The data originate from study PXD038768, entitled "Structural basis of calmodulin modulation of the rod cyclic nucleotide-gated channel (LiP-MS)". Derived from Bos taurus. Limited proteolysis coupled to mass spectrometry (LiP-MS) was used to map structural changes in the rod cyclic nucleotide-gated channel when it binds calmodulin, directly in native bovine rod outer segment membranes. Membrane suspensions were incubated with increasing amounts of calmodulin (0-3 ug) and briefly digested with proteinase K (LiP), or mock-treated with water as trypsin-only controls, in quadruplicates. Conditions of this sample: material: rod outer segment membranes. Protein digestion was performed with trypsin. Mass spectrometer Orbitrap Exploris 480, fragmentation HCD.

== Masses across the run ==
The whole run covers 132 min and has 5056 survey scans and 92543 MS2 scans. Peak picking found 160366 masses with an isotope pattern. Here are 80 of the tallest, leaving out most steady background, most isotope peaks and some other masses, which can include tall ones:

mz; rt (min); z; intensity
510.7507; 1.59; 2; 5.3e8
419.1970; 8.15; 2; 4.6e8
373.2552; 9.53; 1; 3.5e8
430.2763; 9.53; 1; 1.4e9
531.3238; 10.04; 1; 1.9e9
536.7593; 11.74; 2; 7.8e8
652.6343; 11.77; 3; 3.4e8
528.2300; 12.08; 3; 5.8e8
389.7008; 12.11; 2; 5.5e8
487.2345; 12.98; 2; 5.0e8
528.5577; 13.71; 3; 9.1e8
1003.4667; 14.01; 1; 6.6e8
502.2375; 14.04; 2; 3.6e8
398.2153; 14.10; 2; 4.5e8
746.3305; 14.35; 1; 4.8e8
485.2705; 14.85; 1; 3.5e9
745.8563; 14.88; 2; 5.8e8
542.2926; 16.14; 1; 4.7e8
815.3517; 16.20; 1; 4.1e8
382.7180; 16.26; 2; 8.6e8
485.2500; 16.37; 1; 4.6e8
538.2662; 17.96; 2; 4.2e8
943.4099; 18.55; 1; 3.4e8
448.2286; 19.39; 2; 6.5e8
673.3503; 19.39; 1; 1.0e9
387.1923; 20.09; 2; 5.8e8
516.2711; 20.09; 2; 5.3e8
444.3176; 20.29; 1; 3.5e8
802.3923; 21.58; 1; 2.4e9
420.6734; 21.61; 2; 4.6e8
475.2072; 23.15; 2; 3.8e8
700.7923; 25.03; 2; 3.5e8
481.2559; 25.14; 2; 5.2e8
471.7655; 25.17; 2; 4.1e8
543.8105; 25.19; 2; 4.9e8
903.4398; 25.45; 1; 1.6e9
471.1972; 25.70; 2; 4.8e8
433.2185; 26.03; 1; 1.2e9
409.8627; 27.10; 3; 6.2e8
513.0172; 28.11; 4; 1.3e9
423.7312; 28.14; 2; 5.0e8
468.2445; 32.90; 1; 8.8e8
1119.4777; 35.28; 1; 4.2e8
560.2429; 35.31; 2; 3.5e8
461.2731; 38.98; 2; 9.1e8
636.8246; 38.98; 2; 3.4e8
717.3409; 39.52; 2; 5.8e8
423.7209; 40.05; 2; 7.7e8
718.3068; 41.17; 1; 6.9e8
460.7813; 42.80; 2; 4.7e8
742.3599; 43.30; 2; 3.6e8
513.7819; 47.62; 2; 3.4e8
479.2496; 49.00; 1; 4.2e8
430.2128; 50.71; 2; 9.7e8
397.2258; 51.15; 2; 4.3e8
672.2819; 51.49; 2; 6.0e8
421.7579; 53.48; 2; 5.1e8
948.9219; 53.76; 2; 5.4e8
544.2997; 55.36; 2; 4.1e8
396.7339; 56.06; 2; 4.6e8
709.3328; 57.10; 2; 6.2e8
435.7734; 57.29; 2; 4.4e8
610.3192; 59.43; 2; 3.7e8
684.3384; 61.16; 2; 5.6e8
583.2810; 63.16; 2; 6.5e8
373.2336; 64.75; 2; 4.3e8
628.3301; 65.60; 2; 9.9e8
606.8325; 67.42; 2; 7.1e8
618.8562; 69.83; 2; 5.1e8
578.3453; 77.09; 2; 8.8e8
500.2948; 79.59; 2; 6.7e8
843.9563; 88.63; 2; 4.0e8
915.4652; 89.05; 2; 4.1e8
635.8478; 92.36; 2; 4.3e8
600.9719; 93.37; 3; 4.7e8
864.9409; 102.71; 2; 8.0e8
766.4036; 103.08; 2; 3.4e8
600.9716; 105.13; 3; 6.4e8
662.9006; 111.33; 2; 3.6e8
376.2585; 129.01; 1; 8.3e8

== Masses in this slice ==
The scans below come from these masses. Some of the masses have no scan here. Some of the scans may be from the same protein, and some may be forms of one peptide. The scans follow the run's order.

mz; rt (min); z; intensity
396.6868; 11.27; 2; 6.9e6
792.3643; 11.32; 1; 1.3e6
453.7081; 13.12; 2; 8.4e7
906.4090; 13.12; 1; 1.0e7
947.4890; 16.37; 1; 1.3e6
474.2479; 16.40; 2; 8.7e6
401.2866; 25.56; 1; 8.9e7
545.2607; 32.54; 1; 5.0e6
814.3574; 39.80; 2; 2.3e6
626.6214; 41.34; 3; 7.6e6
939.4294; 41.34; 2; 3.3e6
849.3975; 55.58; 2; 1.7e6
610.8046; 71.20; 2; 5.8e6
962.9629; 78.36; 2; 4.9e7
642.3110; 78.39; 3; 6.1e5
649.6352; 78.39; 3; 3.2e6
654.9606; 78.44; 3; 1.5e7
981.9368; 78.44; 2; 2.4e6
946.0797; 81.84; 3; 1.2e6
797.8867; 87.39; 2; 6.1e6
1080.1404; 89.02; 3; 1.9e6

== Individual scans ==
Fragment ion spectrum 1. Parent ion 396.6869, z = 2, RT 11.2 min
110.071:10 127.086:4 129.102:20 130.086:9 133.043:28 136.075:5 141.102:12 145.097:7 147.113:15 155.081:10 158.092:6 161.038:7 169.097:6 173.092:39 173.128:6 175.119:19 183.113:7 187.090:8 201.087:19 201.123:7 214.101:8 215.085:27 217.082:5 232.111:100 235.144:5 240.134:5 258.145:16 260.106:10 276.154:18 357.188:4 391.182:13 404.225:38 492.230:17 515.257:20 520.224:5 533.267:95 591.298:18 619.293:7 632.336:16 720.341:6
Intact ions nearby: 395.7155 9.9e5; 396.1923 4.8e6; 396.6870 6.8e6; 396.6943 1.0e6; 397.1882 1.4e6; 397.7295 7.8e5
Peptide candidates:
  C(cam)VEGTAR (0.95)
From: Sodium/potassium-transporting ATPase subunit alpha-1 (ATP1A1, Q08DA1) (or a close relative)
Peak assignments: 133.04 (a1); 145.10 (internal TA-CO); 155.08 (internal TA-H2O); 158.09 (y1-NH3); 173.09 (internal TA); 175.12 (y1); 232.11 (a2); 260.11 (b2); 404.23 (y4); 515.26 (y5-H2O); 533.27 (y5); 632.34 (y6)

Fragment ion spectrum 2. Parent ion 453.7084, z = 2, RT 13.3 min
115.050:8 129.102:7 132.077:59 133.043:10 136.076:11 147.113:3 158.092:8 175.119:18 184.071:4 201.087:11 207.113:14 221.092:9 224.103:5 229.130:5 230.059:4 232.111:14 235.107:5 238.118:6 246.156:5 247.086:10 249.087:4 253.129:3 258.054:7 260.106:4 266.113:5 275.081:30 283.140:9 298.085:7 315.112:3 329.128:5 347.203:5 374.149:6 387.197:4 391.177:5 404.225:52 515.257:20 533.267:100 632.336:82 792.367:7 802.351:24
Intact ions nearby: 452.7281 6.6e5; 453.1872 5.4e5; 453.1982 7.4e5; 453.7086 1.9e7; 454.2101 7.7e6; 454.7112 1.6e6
Compared with scan 1, the neutral mass is about 114.04 Da heavier. Recurring here: scan 1's y1, y4, y5 and y6. Moved by the same mass: scan 1's b2 to 374.15 (b3 here).
Peptide candidates:
  NC(cam)VEGTAR (0.99)
From: Sodium/potassium-transporting ATPase subunit alpha-1 (ATP1A1, Q08DA1) (or a close relative)
Peak assignments: 133.04 (imm(C(cam))); 158.09 (y1-NH3); 175.12 (y1); 229.13 (y2-NH3); 232.11 (internal C(cam)V-CO); 246.16 (y2); 247.09 (a2); 258.05 (b2-NH3); 260.11 (internal C(cam)V); 275.08 (b2); 347.20 (y3); 374.15 (b3); 387.20 (y4-NH3); 404.23 (y4); 515.26 (y5-H2O); 533.27 (y5); 632.34 (y6); 792.37 (y7)

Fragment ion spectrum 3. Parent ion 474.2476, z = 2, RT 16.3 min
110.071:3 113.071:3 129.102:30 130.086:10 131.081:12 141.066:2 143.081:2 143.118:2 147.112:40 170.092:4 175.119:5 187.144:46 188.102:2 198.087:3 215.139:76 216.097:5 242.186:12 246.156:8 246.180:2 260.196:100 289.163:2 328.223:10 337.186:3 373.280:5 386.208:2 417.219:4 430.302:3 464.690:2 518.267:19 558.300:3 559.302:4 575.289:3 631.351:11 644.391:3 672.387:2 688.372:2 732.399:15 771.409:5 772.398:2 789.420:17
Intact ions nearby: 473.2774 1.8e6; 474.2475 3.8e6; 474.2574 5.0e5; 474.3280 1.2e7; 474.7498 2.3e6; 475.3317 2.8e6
Peptide candidates:
  (cam)-TGTLTQNR (0.85)
From: Sodium/potassium-transporting ATPase subunit alpha-1 (ATP1A1, Q08DA1) (or a close relative)
Peak assignments: 131.08 (a1); 175.12 (y1); 188.10 (a2); 198.09 (b2-H2O); 216.10 (b2); 289.16 (y2); 386.21 (y7-H2O^2); 417.22 (y3); 518.27 (y4); 631.35 (y5); 732.40 (y6); 771.41 (y7-H2O); 772.40 (y7-NH3); 789.42 (y7)

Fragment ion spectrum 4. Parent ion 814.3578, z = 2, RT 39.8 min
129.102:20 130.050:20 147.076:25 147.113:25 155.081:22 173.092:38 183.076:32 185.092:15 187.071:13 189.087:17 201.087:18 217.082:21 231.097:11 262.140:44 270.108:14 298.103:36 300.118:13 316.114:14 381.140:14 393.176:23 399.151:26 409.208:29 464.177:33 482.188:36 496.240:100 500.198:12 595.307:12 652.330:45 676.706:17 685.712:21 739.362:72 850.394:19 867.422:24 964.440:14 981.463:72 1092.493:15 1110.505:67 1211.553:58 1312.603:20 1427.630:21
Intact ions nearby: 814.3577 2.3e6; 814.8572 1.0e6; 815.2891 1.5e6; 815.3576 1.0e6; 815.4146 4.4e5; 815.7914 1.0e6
Peptide candidates:
  EADTTENQSGVSFDK (0.99)
From: Sodium/potassium-transporting ATPase subunit alpha-1 (ATP1A1, Q08DA1)
Peak assignments: 129.10 (y1-H2O); 147.11 (y1); 173.09 (a2); 183.08 (b2-H2O); 187.07 (internal AD); 189.09 (internal DT-CO); 201.09 (b2); 217.08 (internal DT); 231.10 (internal TE); 262.14 (y2); 298.10 (b3-H2O); 316.11 (b3); 399.15 (b4-H2O); 409.21 (y3); 496.24 (y4); 500.20 (b5-H2O); 595.31 (y5); 652.33 (y6); 739.36 (y7); 850.39 (y8-NH3); 867.42 (y8); 964.44 (y9-NH3); 981.46 (y9); 1092.49 (y10-H2O); 1110.51 (y10); 1211.55 (y11); 1312.60 (y12); 1427.63 (y13)

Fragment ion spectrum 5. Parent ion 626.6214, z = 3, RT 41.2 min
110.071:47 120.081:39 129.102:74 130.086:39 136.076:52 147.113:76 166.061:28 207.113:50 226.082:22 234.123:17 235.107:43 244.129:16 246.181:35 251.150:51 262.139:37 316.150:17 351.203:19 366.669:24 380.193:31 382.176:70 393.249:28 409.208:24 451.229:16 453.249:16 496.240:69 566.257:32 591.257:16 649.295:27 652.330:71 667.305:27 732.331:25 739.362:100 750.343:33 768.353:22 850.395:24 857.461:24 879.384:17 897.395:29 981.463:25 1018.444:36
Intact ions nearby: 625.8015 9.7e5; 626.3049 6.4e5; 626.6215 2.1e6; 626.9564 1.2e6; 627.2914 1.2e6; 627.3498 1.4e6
Compared with scan 4, the neutral mass is about 250.14 Da heavier. Recurring here: that scan's y1, y2, y3, y4, y6, y7 and y9. Shifted by that mass: scan 4's b2 to 451.23 (b4 here), b3 to 566.26 (b5 here).
Peptide candidates:
  IHEADTTENQSGVSFDK (0.99)
From: Sodium/potassium-transporting ATPase subunit alpha-1 (ATP1A1, Q08DA1)
Peak assignments: 110.07 (imm(H)); 120.08 (imm(F)); 129.10 (y1-H2O); 130.09 (y1-NH3); 147.11 (y1); 207.11 (internal SF-CO); 235.11 (internal SF); 244.13 (y2-H2O); 251.15 (b2); 262.14 (y2); 380.19 (b3); 409.21 (y3); 451.23 (b4); 496.24 (y4); 566.26 (b5); 649.30 (b6-H2O); 652.33 (y6); 667.31 (b6); 739.36 (y7); 750.34 (b7-H2O); 768.35 (b7); 850.40 (y8-NH3); 879.38 (b8-H2O); 897.40 (b8); 981.46 (y9)

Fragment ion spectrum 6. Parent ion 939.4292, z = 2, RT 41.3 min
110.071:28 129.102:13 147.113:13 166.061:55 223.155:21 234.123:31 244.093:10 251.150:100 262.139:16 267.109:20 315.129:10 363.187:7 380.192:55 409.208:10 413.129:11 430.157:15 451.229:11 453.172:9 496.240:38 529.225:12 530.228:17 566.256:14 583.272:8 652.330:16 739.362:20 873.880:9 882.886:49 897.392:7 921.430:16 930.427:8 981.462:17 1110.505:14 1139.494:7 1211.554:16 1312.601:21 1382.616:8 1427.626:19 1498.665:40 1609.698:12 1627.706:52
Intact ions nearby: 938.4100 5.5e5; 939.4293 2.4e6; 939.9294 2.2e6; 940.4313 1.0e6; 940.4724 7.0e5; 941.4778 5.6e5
The same neutral mass as scan 5, at another charge and at about the same time. Recurring here: scan 5's b8, y1, y2, y3, y4, y6, y7 and y9.
Peptide candidates:
  IHEADTTENQSGVSFDK (0.99)
From: Sodium/potassium-transporting ATPase subunit alpha-1 (ATP1A1, Q08DA1)
Peak assignments: 110.07 (imm(H)); 129.10 (y1-H2O); 147.11 (y1); 223.16 (a2); 244.09 (internal EN); 251.15 (b2); 262.14 (y2); 267.11 (internal HE); 380.19 (b3); 409.21 (y3); 451.23 (b4); 453.17 (internal HEAD); 496.24 (y4); 566.26 (b5); 652.33 (y6); 739.36 (y7); 873.88 (y16-H2O^2); 882.89 (y16^2); 897.39 (b8); 930.43 (p-H2O^2); 981.46 (y9); 1110.51 (y10); 1139.49 (b10); 1211.55 (y11); 1312.60 (y12); 1382.62 (b13); 1427.63 (y13); 1498.67 (y14); 1609.70 (y15-H2O); 1627.71 (y15)

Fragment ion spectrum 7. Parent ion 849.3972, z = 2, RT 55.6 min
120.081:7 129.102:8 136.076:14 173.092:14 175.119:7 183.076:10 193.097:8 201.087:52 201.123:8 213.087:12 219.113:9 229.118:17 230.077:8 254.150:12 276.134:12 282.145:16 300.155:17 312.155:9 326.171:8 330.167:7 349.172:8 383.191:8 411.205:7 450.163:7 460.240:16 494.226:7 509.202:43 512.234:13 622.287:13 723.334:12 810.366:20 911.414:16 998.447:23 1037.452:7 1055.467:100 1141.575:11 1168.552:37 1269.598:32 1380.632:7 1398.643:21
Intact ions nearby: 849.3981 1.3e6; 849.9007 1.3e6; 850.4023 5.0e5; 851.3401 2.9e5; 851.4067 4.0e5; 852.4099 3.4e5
Peptide candidates:
  EAVETLGSTSTIC(cam)SDK (0.99)
From: Sodium/potassium-transporting ATPase subunit alpha-1 (ATP1A1, Q08DA1) (or a close relative)
Peak assignments: 129.10 (y1-H2O); 173.09 (a2); 183.08 (b2-H2O); 201.09 (b2); 201.12 (internal VE-CO); 229.12 (internal VE); 282.15 (b3-H2O); 300.16 (b3); 312.16 (internal VET-H2O); 330.17 (internal VET); 349.17 (y3); 509.20 (y4); 512.23 (b5-H2O); 622.29 (y5); 723.33 (y6); 810.37 (y7); 911.41 (y8); 998.45 (y9); 1037.45 (y10-H2O); 1055.47 (y10); 1168.55 (y11); 1269.60 (y12); 1380.63 (y13-H2O); 1398.64 (y13)

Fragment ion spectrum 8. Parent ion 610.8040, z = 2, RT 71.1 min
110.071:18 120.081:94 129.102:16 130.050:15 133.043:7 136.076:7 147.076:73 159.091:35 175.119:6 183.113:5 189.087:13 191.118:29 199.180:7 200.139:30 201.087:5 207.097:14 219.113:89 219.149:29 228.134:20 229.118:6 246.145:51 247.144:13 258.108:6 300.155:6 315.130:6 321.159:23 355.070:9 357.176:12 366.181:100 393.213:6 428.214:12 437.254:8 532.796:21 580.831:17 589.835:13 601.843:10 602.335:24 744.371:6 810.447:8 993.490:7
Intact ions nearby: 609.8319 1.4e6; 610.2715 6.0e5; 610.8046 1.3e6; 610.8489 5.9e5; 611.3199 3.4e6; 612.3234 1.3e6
Peptide candidates:
  NLEAVETLGSTS (0.75)
From: Sodium/potassium-transporting ATPase subunit alpha-1 (ATP1A1, Q08DA1) (or a close relative), if the peptide is right
Peak assignments: 189.09 (y2-H2O); 200.14 (a2); 207.10 (y2); 228.13 (b2); 357.18 (b3); 428.21 (b4)

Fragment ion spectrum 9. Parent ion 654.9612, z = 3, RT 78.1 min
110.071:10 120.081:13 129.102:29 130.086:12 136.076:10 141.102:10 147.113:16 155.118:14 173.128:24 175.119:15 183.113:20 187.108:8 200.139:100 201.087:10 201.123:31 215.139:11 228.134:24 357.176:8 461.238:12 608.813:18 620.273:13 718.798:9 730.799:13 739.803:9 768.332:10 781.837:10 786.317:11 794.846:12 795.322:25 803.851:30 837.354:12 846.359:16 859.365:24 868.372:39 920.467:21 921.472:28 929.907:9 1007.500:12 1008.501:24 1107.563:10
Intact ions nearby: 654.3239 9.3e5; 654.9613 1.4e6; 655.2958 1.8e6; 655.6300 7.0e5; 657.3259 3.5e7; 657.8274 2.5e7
Peptide candidates:
  NLEAVETLGSTSTIC(cam)SDK plus a potassium ion in place of a proton (+37.956 Da), site not determined (0.40)
From: Sodium/potassium-transporting ATPase subunit alpha-1 (ATP1A1, Q08DA1) (or a close relative), if the peptide is right
Peak assignments: 129.10 (y1-H2O); 130.09 (y1-NH3); 147.11 (y1); 200.14 (a2); 201.09 (internal EA); 215.14 (internal TL); 228.13 (b2); 357.18 (b3); 718.80 (y13^2); 768.33 (y14^2); 794.85 (y15-H2O^2); 795.32 (b7); 803.85 (y15^2); 859.37 (y16-H2O^2); 868.37 (y16^2)

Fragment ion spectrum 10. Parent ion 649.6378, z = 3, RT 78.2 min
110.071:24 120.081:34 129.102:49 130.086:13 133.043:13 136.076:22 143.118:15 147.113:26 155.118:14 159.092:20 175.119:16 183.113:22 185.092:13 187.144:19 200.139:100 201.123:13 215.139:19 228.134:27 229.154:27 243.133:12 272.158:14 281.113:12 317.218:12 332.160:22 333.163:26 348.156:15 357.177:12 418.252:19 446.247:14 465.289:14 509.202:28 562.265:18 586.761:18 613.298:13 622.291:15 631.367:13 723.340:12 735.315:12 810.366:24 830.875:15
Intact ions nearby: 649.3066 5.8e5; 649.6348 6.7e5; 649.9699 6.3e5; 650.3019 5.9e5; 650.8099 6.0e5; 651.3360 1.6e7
Peptide candidates:
  NLEAVETLGSTSTIC(cam)SDK with a sodium ion in place of a proton (+21.982 Da) (unlocalised) (0.40)
From: Sodium/potassium-transporting ATPase subunit alpha-1 (ATP1A1, Q08DA1) (or a close relative), if the peptide is right
Peak assignments: 129.10 (y1-H2O); 130.09 (y1-NH3); 133.04 (imm(C(cam))); 147.11 (y1); 200.14 (a2); 228.13 (b2); 272.16 (internal TLG); 357.18 (b3); 509.20 (y4); 622.29 (y5); 723.34 (y6); 810.37 (y7)

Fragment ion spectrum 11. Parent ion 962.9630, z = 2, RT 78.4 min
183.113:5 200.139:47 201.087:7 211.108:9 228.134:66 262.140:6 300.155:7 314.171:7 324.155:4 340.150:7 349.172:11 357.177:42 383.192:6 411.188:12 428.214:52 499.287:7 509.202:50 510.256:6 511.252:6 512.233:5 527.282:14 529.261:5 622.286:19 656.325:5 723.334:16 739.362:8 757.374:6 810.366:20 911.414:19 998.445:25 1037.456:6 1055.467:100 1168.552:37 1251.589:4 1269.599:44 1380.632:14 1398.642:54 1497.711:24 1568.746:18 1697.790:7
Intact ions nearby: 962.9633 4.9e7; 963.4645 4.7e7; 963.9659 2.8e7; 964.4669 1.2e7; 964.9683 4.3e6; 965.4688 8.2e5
Compared with scan 7, the neutral mass is about 227.13 Da heavier. Recurring here: scan 7's y6, y7, y8, y9, y10, y11, y12 and y13. Shifted by that mass: scan 7's b2 to 428.21 (b4 here), b3 to 527.28 (b5 here).
Peptide candidates:
  NLEAVETLGSTSTIC(cam)SDK (0.99)
From: Sodium/potassium-transporting ATPase subunit alpha-1 (ATP1A1, Q08DA1) (or a close relative)
Peak assignments: 200.14 (a2); 201.09 (internal EA); 211.11 (b2-NH3); 228.13 (b2); 262.14 (y2); 300.16 (internal EAV); 314.17 (internal LEA); 340.15 (b3-NH3); 349.17 (y3); 357.18 (b3); 411.19 (b4-NH3); 428.21 (b4); 499.29 (a5); 509.20 (y4); 510.26 (b5-NH3); 527.28 (b5); 622.29 (y5); 656.33 (b6); 723.33 (y6); 739.36 (b7-H2O); 757.37 (b7); 810.37 (y7); 911.41 (y8); 998.45 (y9); 1037.46 (y10-H2O); 1055.47 (y10); 1168.55 (y11); 1251.59 (y12-H2O); 1269.60 (y12); 1380.63 (y13-H2O); 1398.64 (y13); 1497.71 (y14); 1568.75 (y15); 1697.79 (y16)

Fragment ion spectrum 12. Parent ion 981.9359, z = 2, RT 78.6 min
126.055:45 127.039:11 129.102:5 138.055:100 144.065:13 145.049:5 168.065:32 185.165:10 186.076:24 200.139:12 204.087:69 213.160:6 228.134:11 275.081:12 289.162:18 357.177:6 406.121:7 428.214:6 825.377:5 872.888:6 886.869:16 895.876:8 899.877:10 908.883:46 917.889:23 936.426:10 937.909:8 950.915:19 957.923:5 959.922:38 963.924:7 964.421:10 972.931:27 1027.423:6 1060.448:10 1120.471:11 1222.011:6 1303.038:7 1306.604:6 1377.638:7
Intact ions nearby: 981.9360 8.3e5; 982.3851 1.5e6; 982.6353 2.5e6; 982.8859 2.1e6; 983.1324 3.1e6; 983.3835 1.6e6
Peptide candidates: not identified

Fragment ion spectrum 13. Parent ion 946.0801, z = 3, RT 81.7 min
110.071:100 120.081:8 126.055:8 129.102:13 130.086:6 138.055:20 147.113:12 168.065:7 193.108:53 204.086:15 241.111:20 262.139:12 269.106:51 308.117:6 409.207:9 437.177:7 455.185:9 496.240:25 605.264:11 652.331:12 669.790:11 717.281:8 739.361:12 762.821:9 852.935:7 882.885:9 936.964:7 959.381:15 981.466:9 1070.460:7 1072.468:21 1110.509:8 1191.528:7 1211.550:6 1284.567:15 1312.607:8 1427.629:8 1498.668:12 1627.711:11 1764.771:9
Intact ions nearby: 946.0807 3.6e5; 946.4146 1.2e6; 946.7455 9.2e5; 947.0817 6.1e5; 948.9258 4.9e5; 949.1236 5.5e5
Compared with scan 6, this peptide measures about 958.37 Da heavier. Recurring here: that scan's y9, y10, y11, y12, y13, y14, y15 and y16^2.
Peptide candidates:
  HMWFDNQIHEADTTENQSGVSFDK (0.99)
From: Sodium/potassium-transporting ATPase subunit alpha-1 (ATP1A1, Q08DA1)
Peak assignments: 110.07 (imm(H)); 120.08 (imm(F)); 129.10 (y1-H2O); 130.09 (y1-NH3); 147.11 (y1); 241.11 (a2); 262.14 (y2); 269.11 (b2); 409.21 (y3); 437.18 (b3-H2O); 455.19 (b3); 496.24 (y4); 605.26 (b9^2); 652.33 (y6); 669.79 (b10^2); 717.28 (b5); 739.36 (y7); 762.82 (b12^2); 882.89 (y16^2); 959.38 (b7); 981.47 (y9); 1072.47 (b8); 1110.51 (y10); 1191.53 (y21^2); 1211.55 (y11); 1284.57 (y22^2); 1312.61 (y12); 1427.63 (y13); 1498.67 (y14); 1627.71 (y15); 1764.77 (y16)

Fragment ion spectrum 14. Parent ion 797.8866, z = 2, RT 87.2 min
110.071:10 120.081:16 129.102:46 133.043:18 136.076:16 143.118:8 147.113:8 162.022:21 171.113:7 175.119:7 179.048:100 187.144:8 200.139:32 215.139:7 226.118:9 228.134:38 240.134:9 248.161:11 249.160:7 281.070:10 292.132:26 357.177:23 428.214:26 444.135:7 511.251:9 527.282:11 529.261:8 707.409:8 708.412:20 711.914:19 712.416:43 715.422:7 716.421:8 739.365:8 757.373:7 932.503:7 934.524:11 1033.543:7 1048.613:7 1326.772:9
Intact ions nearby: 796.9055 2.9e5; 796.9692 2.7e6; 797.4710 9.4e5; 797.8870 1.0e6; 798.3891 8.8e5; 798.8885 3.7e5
Against scan 11, the neutral mass is about 330.15 Da lighter. The peaks in common include that scan's b2, b3, b4, b5 and b7. Moved by the same mass: scan 11's y4 to 179.05 (y1 here), y5 to 292.13 (y2 here).
Peptide candidates:
  NLEAVETLGSTSTIC(cam) (0.99)
From: Sodium/potassium-transporting ATPase subunit alpha-1 (ATP1A1, Q08DA1) (or a close relative)
Peak assignments: 133.04 (imm(C(cam))); 143.12 (internal AV-CO); 171.11 (internal AV); 179.05 (y1); 187.14 (internal TL-CO); 200.14 (a2); 215.14 (internal TL); 228.13 (b2); 292.13 (y2); 357.18 (b3); 428.21 (b4); 527.28 (b5); 739.37 (b7-H2O); 757.37 (b7)

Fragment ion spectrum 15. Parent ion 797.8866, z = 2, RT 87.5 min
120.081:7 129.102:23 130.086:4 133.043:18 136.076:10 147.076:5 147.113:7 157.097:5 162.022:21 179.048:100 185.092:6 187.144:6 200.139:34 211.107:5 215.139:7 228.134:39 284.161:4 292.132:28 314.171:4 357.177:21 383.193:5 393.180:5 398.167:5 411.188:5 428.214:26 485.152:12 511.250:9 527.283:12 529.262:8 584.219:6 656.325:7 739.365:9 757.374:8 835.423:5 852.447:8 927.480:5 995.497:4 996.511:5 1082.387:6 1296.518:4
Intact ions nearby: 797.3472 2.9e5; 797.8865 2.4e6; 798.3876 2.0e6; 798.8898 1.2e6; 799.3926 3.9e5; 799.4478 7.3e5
The same precursor as scan 14 and at about the same time. The peaks in common include scan 14's b2, b3, b4, b5, b7, y1 and y2.
Peptide candidates:
  NLEAVETLGSTSTIC(cam) (0.99)
From: Sodium/potassium-transporting ATPase subunit alpha-1 (ATP1A1, Q08DA1) (or a close relative)
Peak assignments: 133.04 (imm(C(cam))); 179.05 (y1); 187.14 (internal TL-CO); 200.14 (a2); 211.11 (b2-NH3); 215.14 (internal TL); 228.13 (b2); 292.13 (y2); 314.17 (internal LEA); 357.18 (b3); 393.18 (y3); 411.19 (b4-NH3); 428.21 (b4); 527.28 (b5); 656.33 (b6); 739.37 (b7-H2O); 757.37 (b7); 852.45 (b8-H2O); 927.48 (b9)

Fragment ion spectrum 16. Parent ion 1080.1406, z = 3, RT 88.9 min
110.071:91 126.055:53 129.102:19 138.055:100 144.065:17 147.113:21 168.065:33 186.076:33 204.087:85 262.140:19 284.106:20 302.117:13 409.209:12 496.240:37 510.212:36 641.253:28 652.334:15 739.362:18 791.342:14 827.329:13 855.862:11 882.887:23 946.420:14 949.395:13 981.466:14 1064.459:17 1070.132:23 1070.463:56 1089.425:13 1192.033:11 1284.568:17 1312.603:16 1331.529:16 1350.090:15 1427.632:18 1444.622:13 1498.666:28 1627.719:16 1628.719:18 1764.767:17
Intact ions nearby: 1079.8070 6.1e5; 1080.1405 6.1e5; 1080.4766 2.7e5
Against scan 13, the neutral mass is about 402.18 Da heavier. Shared peaks include that scan's y9, y12, y13, y14, y15, y16, y16^2 and y22^2.
Peptide candidates:
  MTVAHMWFDNQIHEADTTENQSGVSFDK (0.99)
From: Sodium/potassium-transporting ATPase subunit alpha-1 (ATP1A1, Q08DA1)
Peak assignments: 110.07 (imm(H)); 129.10 (y1-H2O); 147.11 (y1); 262.14 (y2); 409.21 (y3); 496.24 (y4); 652.33 (y6); 739.36 (y7); 882.89 (y16^2); 981.47 (y9); 1284.57 (y22^2); 1312.60 (y12); 1350.09 (y23^2); 1427.63 (y13); 1498.67 (y14); 1627.72 (y15); 1628.72 (y15 M+1); 1764.77 (y16)

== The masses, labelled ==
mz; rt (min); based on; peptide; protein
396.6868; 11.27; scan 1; C(cam)VEGTAR; ATP1A1 (or a close relative)
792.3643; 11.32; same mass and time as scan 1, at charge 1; C(cam)VEGTAR; ATP1A1 (or a close relative)
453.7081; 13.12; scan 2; NC(cam)VEGTAR; ATP1A1 (or a close relative)
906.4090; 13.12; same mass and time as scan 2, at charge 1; NC(cam)VEGTAR; ATP1A1 (or a close relative)
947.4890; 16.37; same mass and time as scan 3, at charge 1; (cam)-TGTLTQNR; ATP1A1 (or a close relative)
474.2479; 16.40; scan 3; (cam)-TGTLTQNR; ATP1A1 (or a close relative)
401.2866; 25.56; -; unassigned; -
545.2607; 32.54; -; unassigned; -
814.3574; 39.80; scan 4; EADTTENQSGVSFDK; ATP1A1
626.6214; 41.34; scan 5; IHEADTTENQSGVSFDK; ATP1A1
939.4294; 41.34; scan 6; IHEADTTENQSGVSFDK; ATP1A1
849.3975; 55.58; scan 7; EAVETLGSTSTIC(cam)SDK; ATP1A1 (or a close relative)
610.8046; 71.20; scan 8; NLEAVETLGSTS (uncertain); ATP1A1 (or a close relative), if the peptide is right
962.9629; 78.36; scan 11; NLEAVETLGSTSTIC(cam)SDK; ATP1A1 (or a close relative)
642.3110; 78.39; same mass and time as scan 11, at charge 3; NLEAVETLGSTSTIC(cam)SDK; ATP1A1 (or a close relative)
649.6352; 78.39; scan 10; NLEAVETLGSTSTIC(cam)SDK + a sodium ion in place of a proton (+21.982 Da) (site open) (only a guess); ATP1A1 (or a close relative), if the peptide is right
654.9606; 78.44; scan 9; NLEAVETLGSTSTIC(cam)SDK with a potassium ion in place of a proton (+37.956 Da); the site is not settled (only a guess); ATP1A1 (or a close relative), if the peptide is right
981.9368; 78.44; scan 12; unassigned; -
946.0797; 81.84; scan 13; HMWFDNQIHEADTTENQSGVSFDK; ATP1A1
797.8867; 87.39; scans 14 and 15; NLEAVETLGSTSTIC(cam); ATP1A1 (or a close relative)
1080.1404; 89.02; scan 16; MTVAHMWFDNQIHEADTTENQSGVSFDK; ATP1A1

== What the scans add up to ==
- Scans 1, 2, 3, 4, 5, 6, 7, 11, 13, 14, 15 and 16: 10 peptides of Sodium/potassium-transporting ATPase subunit alpha-1 (ATP1A1, Q08DA1). These scans cover residues 246-253 and 358-411 of its 1021 residues. 6 of the peptides could also come from a close relative. Scans 8, 9 and 10 may belong here too.